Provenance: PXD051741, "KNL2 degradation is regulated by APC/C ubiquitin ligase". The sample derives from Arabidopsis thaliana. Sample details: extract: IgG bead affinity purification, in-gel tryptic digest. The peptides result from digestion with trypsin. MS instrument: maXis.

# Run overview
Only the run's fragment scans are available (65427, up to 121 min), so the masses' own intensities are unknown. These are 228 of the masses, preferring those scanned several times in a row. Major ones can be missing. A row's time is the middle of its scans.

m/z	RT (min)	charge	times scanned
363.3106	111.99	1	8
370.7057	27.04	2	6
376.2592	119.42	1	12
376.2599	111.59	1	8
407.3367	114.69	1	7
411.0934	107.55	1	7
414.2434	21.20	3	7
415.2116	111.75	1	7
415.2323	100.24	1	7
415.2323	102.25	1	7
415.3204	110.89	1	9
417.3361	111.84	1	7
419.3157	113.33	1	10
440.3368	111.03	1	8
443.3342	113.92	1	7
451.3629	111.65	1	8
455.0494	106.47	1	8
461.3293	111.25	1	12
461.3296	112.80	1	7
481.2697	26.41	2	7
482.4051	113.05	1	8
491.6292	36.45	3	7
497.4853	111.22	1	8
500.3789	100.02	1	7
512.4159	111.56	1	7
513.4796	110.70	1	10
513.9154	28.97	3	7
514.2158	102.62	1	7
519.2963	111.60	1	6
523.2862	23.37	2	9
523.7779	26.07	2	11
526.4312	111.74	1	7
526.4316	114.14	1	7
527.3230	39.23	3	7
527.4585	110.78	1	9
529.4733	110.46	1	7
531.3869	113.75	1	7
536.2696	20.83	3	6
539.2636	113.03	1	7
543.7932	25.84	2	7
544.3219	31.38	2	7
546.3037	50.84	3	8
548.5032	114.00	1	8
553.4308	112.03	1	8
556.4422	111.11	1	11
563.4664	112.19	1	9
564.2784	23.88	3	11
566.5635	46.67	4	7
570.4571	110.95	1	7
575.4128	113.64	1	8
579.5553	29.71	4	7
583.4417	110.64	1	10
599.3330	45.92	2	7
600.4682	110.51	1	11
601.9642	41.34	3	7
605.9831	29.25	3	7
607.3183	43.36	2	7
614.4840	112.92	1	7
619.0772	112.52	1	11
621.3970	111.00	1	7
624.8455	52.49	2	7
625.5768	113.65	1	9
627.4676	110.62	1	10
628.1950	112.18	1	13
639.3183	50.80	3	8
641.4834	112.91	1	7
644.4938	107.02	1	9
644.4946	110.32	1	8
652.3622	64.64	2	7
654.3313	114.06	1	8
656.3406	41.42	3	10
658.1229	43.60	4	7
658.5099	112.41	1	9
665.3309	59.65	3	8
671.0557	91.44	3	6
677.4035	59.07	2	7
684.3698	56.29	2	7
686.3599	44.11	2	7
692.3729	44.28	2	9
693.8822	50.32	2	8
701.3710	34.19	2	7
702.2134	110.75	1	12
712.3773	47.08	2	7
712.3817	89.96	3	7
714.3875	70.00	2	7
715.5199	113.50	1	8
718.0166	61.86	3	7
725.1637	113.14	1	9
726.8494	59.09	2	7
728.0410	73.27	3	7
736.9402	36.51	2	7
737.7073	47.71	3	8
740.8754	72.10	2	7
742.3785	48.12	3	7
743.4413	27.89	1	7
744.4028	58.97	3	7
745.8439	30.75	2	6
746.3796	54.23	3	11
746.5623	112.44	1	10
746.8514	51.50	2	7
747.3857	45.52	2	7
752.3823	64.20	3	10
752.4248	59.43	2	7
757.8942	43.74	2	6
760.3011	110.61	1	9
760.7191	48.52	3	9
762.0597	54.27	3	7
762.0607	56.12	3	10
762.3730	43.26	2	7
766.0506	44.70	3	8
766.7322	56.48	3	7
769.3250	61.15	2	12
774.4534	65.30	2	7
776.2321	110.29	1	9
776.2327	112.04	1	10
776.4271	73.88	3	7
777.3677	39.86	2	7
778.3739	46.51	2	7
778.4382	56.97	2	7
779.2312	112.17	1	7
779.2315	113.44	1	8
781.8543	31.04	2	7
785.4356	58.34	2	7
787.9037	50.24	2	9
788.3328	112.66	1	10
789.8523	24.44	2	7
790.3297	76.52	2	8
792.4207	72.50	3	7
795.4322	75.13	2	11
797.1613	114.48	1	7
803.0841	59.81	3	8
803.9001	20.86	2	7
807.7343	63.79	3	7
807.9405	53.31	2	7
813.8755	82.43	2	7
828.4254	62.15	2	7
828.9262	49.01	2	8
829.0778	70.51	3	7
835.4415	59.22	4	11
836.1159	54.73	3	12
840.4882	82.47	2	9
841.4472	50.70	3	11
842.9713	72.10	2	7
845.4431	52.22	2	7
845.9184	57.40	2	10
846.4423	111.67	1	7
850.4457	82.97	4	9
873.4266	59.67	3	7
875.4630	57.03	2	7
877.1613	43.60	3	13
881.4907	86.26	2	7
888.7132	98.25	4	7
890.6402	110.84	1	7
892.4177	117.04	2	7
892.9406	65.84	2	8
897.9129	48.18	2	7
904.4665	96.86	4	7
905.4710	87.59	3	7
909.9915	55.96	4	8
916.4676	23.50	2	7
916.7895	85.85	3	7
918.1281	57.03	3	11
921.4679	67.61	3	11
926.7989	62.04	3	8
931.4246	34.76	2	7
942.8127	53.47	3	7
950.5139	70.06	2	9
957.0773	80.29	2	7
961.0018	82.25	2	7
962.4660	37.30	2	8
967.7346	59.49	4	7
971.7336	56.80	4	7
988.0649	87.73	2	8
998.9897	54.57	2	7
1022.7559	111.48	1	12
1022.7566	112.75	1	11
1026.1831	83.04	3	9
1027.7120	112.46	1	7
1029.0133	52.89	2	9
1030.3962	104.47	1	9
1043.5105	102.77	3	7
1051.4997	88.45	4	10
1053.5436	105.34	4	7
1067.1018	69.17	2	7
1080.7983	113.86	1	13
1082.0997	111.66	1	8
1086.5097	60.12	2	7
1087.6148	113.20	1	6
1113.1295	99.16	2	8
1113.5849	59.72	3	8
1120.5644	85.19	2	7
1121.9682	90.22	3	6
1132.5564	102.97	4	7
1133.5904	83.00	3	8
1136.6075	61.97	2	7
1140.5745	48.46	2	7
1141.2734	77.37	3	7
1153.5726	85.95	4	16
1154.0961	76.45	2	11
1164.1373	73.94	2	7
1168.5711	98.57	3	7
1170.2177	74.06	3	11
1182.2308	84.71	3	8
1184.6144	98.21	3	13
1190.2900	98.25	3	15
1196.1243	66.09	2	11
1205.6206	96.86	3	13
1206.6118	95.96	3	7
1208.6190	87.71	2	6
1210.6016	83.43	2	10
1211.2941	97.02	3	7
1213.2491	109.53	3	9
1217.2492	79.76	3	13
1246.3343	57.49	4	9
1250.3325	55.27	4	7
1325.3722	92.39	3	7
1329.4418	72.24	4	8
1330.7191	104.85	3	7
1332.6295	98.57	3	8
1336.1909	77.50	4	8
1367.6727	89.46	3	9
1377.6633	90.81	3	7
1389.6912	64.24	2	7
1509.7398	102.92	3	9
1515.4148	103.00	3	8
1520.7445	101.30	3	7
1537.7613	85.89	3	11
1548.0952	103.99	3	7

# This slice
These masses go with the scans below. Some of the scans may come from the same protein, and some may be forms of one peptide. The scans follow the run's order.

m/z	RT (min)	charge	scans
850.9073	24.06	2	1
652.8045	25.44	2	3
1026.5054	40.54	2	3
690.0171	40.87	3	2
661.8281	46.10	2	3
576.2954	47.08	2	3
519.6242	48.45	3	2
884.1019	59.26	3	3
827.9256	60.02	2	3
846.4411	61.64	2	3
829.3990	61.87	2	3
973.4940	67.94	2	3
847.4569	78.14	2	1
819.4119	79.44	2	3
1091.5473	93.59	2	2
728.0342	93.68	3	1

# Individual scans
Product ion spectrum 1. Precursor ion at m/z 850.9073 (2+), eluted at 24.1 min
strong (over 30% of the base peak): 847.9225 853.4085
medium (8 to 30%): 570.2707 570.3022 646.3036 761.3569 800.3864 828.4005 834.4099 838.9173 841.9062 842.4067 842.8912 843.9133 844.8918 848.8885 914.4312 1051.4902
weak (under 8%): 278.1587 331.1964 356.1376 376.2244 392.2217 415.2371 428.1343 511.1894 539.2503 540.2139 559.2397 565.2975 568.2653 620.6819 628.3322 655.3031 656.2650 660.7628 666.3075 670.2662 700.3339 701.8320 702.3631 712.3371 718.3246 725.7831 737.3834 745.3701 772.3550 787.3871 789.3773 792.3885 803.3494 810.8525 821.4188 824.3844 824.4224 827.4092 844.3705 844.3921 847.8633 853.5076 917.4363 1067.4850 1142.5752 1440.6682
Assignments:
m/z 842.4067: p-NH3 2+
m/z 841.9062: p-H2O 2+
m/z 914.4312: b8
m/z 1440.6682: y13-NH3
m/z 428.1343: b4-H2O
m/z 415.2371: y4
m/z 787.3871: y7
m/z 1142.5752: y10
m/z 559.2397: b5
m/z 628.3322: y11 2+
m/z 670.2662: b6-NH3
Potential peptides:
  ENSDIQNIEDKGNPK	0.90

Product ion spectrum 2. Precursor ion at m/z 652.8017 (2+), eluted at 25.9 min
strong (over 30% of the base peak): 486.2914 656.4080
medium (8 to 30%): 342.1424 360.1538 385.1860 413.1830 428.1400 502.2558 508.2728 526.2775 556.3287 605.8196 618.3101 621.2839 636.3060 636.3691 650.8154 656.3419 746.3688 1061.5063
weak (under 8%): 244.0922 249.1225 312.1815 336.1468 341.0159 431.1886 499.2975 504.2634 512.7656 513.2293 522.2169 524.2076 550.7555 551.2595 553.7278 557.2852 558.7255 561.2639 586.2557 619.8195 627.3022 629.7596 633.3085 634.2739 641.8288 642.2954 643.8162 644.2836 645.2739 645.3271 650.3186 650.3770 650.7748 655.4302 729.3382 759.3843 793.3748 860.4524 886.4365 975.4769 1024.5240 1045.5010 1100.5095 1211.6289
Assignments:
m/z 618.3101: y5
m/z 746.3688: y6
m/z 1061.5063: y9
m/z 428.1400: b4-H2O
m/z 644.2836: p-NH3 2+
m/z 729.3382: y6-NH3
m/z 504.2634: y4
m/z 244.0922: b2
Potential peptides:
  ENSDIQNIEDK	0.90

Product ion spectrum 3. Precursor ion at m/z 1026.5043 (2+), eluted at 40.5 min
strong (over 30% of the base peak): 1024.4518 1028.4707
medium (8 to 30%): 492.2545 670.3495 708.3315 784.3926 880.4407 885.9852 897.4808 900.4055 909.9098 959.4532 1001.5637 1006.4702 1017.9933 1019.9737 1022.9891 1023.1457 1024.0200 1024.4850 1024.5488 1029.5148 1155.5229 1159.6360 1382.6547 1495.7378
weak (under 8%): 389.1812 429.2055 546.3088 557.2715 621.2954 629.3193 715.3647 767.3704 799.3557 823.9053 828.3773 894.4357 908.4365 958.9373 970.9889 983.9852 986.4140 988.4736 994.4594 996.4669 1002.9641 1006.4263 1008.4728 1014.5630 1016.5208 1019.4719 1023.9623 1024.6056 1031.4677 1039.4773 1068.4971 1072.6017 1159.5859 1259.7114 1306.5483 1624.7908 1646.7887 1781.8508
Assignments:
m/z 1017.9933: p-NH3 2+
m/z 1382.6547: y13
m/z 708.3315: y6
m/z 670.3495: b6
m/z 1495.7378: y14
m/z 784.3926: b7
m/z 1155.5229: y11
m/z 492.2545: y4
m/z 880.4407: b8-NH3
m/z 897.4808: b8
m/z 429.2055: b4
m/z 557.2715: b5
m/z 621.2954: y5
m/z 767.3704: b7-NH3
m/z 894.4357: y8
m/z 1068.4971: y10
Potential peptides:
  SNQVQLNISSSSVSEGYPR	0.99

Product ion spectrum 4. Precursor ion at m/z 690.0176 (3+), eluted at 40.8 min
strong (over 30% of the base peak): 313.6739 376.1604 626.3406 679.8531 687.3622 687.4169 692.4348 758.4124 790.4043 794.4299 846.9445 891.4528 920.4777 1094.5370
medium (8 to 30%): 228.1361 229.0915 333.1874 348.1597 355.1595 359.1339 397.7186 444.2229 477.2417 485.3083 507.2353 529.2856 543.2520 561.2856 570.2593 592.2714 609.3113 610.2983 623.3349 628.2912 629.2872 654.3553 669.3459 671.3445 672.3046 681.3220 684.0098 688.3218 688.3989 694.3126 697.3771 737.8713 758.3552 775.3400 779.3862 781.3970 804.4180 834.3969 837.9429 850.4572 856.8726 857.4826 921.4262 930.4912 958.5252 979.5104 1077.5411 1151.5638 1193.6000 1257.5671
Assignments:
m/z 846.9445: y16 2+
m/z 790.4043: y15 2+
m/z 794.4299: y7
m/z 920.4777: y17 2+
m/z 626.3406: y5
m/z 376.1604: b3
m/z 313.6739: y5 2+
m/z 397.7186: y7 2+
m/z 609.3113: y5-NH3
m/z 684.0098: p-H2O 3+
m/z 359.1339: b3-NH3
m/z 781.3970: y15-H2O 2+
m/z 529.2856: y4
m/z 229.0915: b2
m/z 697.3771: y6
m/z 837.9429: y16-H2O 2+
Potential peptides:
  NNFISDRPATGTPAPWAPR	0.90
Likely co-fragmented peptide: VSDWSIVDSGSAR, 2+, precursor 689.83. Ions: y3 333.1874, y5 477.2417, y6 592.2714, y8 804.4180, y9 891.4528

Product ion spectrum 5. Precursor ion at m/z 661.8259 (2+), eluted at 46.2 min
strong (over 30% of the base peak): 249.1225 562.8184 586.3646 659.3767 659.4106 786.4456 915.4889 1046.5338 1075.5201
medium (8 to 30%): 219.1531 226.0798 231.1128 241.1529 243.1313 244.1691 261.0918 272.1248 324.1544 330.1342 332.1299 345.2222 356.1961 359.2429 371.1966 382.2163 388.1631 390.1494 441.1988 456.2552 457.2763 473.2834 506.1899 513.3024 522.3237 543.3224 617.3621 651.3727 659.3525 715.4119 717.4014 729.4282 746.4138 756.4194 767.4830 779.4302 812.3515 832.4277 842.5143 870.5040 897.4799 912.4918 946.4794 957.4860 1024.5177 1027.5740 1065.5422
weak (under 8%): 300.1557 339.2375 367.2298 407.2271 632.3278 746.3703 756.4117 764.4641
Assignments:
m/z 915.4889: y8
m/z 786.4456: y7
m/z 1046.5338: y9
m/z 249.1225: a2
m/z 586.3646: y5
m/z 715.4119: y6
m/z 390.1494: b3-H2O
m/z 345.2222: y3
m/z 897.4799: y8-H2O
m/z 473.2834: y4
m/z 456.2552: y4-NH3
m/z 332.1299: MEA internal
Potential peptides:
  EFMEAEIQGIR	0.99

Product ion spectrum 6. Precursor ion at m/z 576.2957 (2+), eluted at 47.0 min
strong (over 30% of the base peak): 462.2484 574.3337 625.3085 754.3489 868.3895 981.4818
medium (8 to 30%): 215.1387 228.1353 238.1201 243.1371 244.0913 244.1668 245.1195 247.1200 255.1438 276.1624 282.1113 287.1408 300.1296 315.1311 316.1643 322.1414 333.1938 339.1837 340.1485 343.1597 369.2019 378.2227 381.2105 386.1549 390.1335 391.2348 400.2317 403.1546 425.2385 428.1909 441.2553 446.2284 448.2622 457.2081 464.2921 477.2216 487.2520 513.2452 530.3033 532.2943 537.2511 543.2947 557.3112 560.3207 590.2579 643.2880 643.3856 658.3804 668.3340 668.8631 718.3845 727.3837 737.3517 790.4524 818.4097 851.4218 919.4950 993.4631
Assignments:
m/z 868.3895: y6
m/z 625.3085: y4
m/z 462.2484: y3
m/z 981.4818: y7
m/z 754.3489: y5
m/z 276.1624: y2
m/z 381.2105: b4-NH3
Potential peptides:
  GLLNEYWTR	0.99

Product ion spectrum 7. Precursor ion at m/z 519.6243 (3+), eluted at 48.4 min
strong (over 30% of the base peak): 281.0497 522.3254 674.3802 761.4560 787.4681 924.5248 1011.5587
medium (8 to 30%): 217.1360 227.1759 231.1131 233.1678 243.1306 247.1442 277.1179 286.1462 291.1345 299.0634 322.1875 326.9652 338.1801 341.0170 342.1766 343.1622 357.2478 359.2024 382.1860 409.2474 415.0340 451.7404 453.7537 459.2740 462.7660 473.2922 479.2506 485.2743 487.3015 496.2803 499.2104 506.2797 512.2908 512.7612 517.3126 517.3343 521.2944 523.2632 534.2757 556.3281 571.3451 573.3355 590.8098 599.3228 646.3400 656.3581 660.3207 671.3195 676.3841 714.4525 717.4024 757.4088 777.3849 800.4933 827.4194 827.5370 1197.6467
Assignments:
m/z 674.3802: y6
m/z 787.4681: y7
m/z 1011.5587: y9
m/z 924.5248: y8
m/z 573.3355: y5
m/z 599.3228: y10 2+
m/z 359.2024: y3
m/z 462.7660: y8 2+
m/z 506.2797: y9 2+
m/z 342.1766: y3-NH3
m/z 1197.6467: y10
m/z 233.1678: a2
m/z 338.1801: SHL internal
m/z 590.8098: y10-NH3 2+
Potential peptides:
  LFVWSHLTTLPSR	0.99

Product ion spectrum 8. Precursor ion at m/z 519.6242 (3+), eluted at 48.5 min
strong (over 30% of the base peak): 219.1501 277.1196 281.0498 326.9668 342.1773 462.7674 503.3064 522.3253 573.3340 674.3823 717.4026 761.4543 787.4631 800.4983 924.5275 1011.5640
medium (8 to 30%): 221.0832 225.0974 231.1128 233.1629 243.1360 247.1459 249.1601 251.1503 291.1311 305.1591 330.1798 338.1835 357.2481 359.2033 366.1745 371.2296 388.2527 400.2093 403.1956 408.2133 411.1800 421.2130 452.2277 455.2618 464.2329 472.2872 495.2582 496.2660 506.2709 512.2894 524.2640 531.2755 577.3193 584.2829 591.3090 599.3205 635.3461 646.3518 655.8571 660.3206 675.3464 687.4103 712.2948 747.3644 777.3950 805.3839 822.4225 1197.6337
Same precursor as scan 7 and at about the same time. The peaks in common include that scan's y5, y6, y7, y8, y8 2+, y9, y10 and y10 2+.
Assignments:
m/z 674.3823: y6
m/z 787.4631: y7
m/z 924.5275: y8
m/z 462.7674: y8 2+
m/z 573.3340: y5
m/z 1011.5640: y9
m/z 342.1773: y3-NH3
m/z 359.2033: y3
m/z 233.1629: a2
m/z 472.2872: y4
m/z 524.2640: WSHL internal
m/z 338.1835: SHL internal
m/z 411.1800: WSH internal
m/z 455.2618: y4-NH3
m/z 599.3205: y10 2+
m/z 1197.6337: y10
Potential peptides:
  LFVWSHLTTLPSR	0.99

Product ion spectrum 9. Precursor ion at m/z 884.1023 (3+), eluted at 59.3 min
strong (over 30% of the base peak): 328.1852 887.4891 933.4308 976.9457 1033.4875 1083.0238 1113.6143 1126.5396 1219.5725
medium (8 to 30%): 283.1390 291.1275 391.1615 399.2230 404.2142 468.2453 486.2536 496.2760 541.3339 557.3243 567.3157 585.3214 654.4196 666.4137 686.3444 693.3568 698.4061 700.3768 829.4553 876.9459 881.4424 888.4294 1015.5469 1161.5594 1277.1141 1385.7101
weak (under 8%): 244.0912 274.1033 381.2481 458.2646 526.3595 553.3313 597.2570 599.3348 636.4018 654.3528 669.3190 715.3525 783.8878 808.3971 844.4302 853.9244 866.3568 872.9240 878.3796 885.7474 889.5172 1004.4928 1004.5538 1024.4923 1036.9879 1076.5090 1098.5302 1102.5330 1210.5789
Assignments:
m/z 1219.5725: y22 2+
m/z 1033.4875: y18 2+
m/z 976.9457: y17 2+
m/z 1126.5396: y20 2+
m/z 328.1852: b3
m/z 933.4308: y16 2+
m/z 1083.0238: y19 2+
m/z 585.3214: b6
m/z 567.3157: b6-H2O
m/z 698.4061: b7
m/z 486.2536: b5
m/z 399.2230: b4
m/z 468.2453: b5-H2O
m/z 557.3243: a6
m/z 1210.5789: y22-H2O 2+
m/z 1024.4923: y18-H2O 2+
m/z 274.1033: DAS internal
Potential peptides:
  VLDASVLSSTDEHEYGAWTVLTEK	0.90

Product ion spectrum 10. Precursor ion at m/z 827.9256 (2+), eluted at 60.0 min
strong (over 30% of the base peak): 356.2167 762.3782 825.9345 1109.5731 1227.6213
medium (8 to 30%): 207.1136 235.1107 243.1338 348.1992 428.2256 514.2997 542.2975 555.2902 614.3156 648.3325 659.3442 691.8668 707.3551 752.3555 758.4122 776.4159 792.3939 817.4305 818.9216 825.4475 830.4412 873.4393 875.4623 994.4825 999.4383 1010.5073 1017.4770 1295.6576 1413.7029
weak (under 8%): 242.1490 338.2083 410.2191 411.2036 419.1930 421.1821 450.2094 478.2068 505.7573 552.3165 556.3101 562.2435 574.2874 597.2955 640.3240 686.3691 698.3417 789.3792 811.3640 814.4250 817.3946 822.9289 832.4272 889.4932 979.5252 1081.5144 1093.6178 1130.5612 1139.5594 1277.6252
Assignments:
m/z 1227.6213: y11
m/z 818.9216: p-H2O 2+
m/z 707.3551: y12 2+
m/z 614.3156: y11 2+
m/z 428.2256: b3
m/z 1413.7029: y12
m/z 1017.4770: y9
m/z 410.2191: b3-H2O
m/z 242.1490: b2
m/z 1130.5612: y10
m/z 1093.6178: b9
m/z 562.2435: y5
m/z 411.2036: b3-NH3
m/z 698.3417: y12-H2O 2+
m/z 789.3792: y7
Potential peptides:
  QIWPLDLQVDDQGK	0.90

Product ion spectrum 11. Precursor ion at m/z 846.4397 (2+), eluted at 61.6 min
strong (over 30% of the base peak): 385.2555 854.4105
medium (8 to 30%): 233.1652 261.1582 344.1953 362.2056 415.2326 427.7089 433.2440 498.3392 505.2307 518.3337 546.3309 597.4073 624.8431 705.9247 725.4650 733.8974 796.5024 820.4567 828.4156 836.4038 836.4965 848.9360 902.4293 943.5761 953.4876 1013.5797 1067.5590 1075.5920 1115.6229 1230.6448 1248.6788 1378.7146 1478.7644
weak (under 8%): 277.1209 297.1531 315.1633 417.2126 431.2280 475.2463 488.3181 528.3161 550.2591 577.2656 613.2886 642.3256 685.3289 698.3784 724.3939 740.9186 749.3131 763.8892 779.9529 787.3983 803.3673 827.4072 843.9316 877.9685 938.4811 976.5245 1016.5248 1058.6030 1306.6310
Assignments:
m/z 385.2555: y3
m/z 1230.6448: y11
m/z 796.5024: y7
m/z 498.3392: y4
m/z 943.5761: y8
m/z 725.4650: y6
m/z 1478.7644: y13
m/z 597.4073: y5
m/z 1115.6229: y10
m/z 1058.6030: y9
m/z 297.1531: b3-H2O
m/z 315.1633: b3
m/z 749.3131: b7
m/z 577.2656: b5
Potential peptides:
  VNTFDGDFAQVLPLR	0.99

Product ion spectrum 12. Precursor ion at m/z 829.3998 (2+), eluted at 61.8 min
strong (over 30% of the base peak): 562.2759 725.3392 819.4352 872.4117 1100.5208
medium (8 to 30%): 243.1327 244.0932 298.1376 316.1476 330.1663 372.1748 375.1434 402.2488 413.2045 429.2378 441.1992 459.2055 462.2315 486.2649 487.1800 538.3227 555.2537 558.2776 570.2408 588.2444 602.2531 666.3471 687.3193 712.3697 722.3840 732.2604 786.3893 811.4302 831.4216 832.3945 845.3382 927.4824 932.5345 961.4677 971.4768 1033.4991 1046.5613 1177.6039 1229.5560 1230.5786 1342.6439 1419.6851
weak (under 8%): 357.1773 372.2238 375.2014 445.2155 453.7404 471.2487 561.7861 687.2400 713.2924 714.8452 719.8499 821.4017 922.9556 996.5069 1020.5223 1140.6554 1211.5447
Assignments:
m/z 872.4117: y6
m/z 725.3392: y5
m/z 1100.5208: y8
m/z 562.2759: y4
m/z 971.4768: y7
m/z 298.1376: b3-H2O
m/z 1229.5560: y9
m/z 687.3193: b6
m/z 558.2776: b5
m/z 1342.6439: y10
m/z 402.2488: y3
m/z 459.2055: SELE internal
m/z 330.1663: SEL internal
m/z 429.2378: b4
m/z 316.1476: b3
m/z 372.1748: ELE internal
m/z 786.3893: b7
m/z 570.2408: VFYC[Carbamidomethyl] internal
m/z 1211.5447: y9-H2O
m/z 471.2487: LEEV internal
Potential peptides:
  VSELEEVFYC[Carbamidomethyl]LNR	0.99

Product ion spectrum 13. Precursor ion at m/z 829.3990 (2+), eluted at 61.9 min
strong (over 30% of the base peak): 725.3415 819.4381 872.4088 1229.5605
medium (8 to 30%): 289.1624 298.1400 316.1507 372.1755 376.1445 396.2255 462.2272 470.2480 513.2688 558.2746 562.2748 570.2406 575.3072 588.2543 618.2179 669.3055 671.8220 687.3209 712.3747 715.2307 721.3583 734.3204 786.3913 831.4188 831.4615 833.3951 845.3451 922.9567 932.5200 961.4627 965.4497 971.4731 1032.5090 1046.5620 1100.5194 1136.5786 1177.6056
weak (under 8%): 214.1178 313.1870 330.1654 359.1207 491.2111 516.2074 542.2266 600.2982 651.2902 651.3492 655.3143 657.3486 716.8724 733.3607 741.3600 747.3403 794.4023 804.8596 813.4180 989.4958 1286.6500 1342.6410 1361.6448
The same precursor as scan 12 and at about the same time. The peaks in common include that scan's b7, y4, y5, y6, y7, y8, y9 and y10.
Assignments:
m/z 872.4088: y6
m/z 725.3415: y5
m/z 1229.5605: y9
m/z 687.3209: b6
m/z 562.2748: y4
m/z 971.4731: y7
m/z 1100.5194: y8
m/z 298.1400: b3-H2O
m/z 786.3913: b7
m/z 669.3055: b6-H2O
m/z 316.1507: b3
m/z 570.2406: VFYC[Carbamidomethyl] internal
m/z 558.2746: b5
m/z 372.1755: ELE internal
m/z 671.8220: y10 2+
m/z 289.1624: y2
m/z 330.1654: SEL internal
m/z 1342.6410: y10
Potential peptides:
  VSELEEVFYC[Carbamidomethyl]LNR	0.99

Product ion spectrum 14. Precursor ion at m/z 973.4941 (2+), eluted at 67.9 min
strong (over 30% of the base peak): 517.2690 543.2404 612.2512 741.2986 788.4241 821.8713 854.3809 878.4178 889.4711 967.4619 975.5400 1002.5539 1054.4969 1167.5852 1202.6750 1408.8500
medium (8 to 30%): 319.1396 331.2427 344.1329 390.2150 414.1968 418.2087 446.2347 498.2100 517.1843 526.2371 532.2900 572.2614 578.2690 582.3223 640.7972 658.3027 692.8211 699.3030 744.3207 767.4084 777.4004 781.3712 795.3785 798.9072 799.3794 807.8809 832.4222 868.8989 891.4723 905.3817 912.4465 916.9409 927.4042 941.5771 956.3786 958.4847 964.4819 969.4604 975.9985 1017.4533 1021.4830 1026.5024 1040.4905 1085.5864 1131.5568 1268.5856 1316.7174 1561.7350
Assignments:
m/z 889.4711: y9
m/z 517.2690: y5
m/z 1002.5539: y10
m/z 788.4241: y8
m/z 1202.6750: y12
m/z 612.2512: b6-H2O
m/z 1316.7174: y13
m/z 927.4042: b9-NH3
m/z 964.4819: p-H2O 2+
m/z 1040.4905: b10-NH3
m/z 446.2347: y4
m/z 744.3207: b7
m/z 517.1843: b5
Potential peptides:
  AENSDLNSLITTAVAAAER	0.90

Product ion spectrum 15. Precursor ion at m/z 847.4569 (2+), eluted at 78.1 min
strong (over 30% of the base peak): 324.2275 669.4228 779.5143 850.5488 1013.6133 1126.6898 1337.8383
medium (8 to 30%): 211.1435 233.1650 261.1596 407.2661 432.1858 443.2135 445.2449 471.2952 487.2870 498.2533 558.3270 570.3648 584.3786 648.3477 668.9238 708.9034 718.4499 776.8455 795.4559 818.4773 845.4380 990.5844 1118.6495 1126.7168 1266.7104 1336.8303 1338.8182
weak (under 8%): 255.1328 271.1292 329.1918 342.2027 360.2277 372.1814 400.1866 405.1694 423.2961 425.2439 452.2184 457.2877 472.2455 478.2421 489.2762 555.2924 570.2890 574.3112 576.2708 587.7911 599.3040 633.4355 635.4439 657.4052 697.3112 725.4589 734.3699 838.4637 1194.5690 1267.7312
Assignments:
m/z 407.2661: y3
m/z 487.2870: y8-NH3 2+
m/z 990.5844: y8
m/z 1118.6495: y9
m/z 633.4355: y5
m/z 576.2708: b5
Potential peptides:
  LGEEFQDELLIFLK	0.90

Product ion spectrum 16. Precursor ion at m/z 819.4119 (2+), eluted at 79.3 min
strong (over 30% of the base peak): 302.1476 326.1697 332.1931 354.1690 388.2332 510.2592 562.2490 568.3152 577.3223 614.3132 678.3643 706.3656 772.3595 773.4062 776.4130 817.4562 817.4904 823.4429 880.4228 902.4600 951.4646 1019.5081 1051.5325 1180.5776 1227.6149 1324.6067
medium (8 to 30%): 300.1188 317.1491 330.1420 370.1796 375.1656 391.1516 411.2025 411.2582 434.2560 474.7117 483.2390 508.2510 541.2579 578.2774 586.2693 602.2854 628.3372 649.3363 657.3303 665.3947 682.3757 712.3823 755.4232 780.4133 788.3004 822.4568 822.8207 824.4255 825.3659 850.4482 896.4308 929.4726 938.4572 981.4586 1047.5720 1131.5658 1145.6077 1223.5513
Compared with scan 10, the neutral mass is about 17.03 Da lighter. The peaks in common include scan 10's y5, y11 and y11 2+. Moved by the same mass: that scan's b3 to 411.2025.
Assignments:
m/z 614.3132: y11 2+
m/z 772.3595: y7-NH3
m/z 1227.6149: y11
m/z 332.1931: y3
m/z 902.4600: y8
m/z 562.2490: y5
m/z 508.2510: b4
m/z 411.2025: b3
Potential peptides:
  [Gln->pyro-Glu]-QIWPLDLQVDDQGK	0.90

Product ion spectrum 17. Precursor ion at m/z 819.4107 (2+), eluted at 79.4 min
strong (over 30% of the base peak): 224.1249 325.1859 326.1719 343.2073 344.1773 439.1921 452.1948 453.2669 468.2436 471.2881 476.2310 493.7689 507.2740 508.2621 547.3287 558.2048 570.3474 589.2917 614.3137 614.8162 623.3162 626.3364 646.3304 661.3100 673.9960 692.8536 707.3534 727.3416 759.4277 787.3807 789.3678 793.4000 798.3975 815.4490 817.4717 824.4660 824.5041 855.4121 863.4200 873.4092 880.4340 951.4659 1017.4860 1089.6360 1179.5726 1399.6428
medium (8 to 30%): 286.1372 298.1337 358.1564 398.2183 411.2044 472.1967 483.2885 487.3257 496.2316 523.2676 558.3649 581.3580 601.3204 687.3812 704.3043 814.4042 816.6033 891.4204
The same precursor as scan 16 and at about the same time. The peaks in common include scan 16's b3, b4 and y11 2+.
Assignments:
m/z 614.8162: y11 2+ isotope
m/z 1017.4860: y9
m/z 614.3137: y11 2+
m/z 707.3534: y12 2+
m/z 661.3100: y6
m/z 508.2621: b4
m/z 789.3678: y7
m/z 411.2044: b3
Potential peptides:
  [Gln->pyro-Glu]-QIWPLDLQVDDQGK	0.90

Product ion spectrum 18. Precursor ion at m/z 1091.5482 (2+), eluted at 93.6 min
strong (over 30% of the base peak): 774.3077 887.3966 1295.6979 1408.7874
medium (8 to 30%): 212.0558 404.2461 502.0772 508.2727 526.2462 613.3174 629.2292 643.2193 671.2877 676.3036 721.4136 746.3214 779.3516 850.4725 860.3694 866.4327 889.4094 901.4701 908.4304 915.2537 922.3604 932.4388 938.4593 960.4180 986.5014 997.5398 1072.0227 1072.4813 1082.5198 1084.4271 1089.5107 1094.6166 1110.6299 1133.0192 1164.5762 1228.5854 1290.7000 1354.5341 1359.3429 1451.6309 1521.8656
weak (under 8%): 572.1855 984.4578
Assignments:
m/z 1295.6979: y12
m/z 887.3966: b8
m/z 1408.7874: y13
m/z 774.3077: b7
m/z 850.4725: y8
m/z 997.5398: y9
m/z 1072.4813: b10
m/z 1521.8656: y14
m/z 746.3214: a7
m/z 721.4136: y7
m/z 404.2461: y4
m/z 1110.6299: y10
m/z 643.2193: b6-H2O
m/z 572.1855: b5-H2O
Potential peptides:
  DEESEALLGQLFEGFLLSGK	0.90

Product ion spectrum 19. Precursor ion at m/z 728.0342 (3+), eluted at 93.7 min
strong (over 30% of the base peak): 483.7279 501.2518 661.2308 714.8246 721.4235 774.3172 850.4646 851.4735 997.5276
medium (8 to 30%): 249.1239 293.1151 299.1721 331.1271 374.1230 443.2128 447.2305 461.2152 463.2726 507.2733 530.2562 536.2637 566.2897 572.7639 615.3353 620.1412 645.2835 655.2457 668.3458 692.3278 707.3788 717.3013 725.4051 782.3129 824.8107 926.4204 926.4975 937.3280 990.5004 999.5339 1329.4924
Same neutral mass as scan 18, in a different charge state and at about the same time. Recurring here: scan 18's b7, y7, y8 and y9.
Assignments:
m/z 774.3172: b7
m/z 721.4235: y7
m/z 997.5276: y9
m/z 661.2308: b6
m/z 850.4646: y8
m/z 299.1721: LGQ internal
m/z 374.1230: b3
m/z 926.4204: b9-H2O
Potential peptides:
  DEESEALLGQLFEGFLLSGK	0.90

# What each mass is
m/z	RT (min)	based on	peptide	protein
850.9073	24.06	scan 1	ENSDIQNIEDKGNPK	NUP133
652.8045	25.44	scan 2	ENSDIQNIEDK	NUP133
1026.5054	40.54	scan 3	SNQVQLNISSSSVSEGYPR	NUP133
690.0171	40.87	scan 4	NNFISDRPATGTPAPWAPR	NUP133
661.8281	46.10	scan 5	EFMEAEIQGIR	NUP133
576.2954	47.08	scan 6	GLLNEYWTR	NUP133
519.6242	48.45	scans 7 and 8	LFVWSHLTTLPSR	a variant or close relative of NUP133
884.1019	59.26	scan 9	VLDASVLSSTDEHEYGAWTVLTEK	NUP133
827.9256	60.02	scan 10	QIWPLDLQVDDQGK	NUP133
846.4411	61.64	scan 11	VNTFDGDFAQVLPLR	NUP133
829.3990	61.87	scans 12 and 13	VSELEEVFYC[Carbamidomethyl]LNR	NUP133
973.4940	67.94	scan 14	AENSDLNSLITTAVAAAER	NUP133
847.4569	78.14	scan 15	LGEEFQDELLIFLK	NUP133
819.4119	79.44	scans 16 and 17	[Gln->pyro-Glu]-QIWPLDLQVDDQGK	NUP133
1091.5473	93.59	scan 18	DEESEALLGQLFEGFLLSGK	NUP133
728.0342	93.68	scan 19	DEESEALLGQLFEGFLLSGK	NUP133

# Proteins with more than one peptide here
- Scans 1, 2, 3, 4, 5, 6, 7, 8, 9, 10, 11, 12, 13, 14, 15, 16, 17, 18 and 19: 14 peptides of Nuclear pore complex protein NUP133 (NUP133, F4IGA5) or of its close relatives.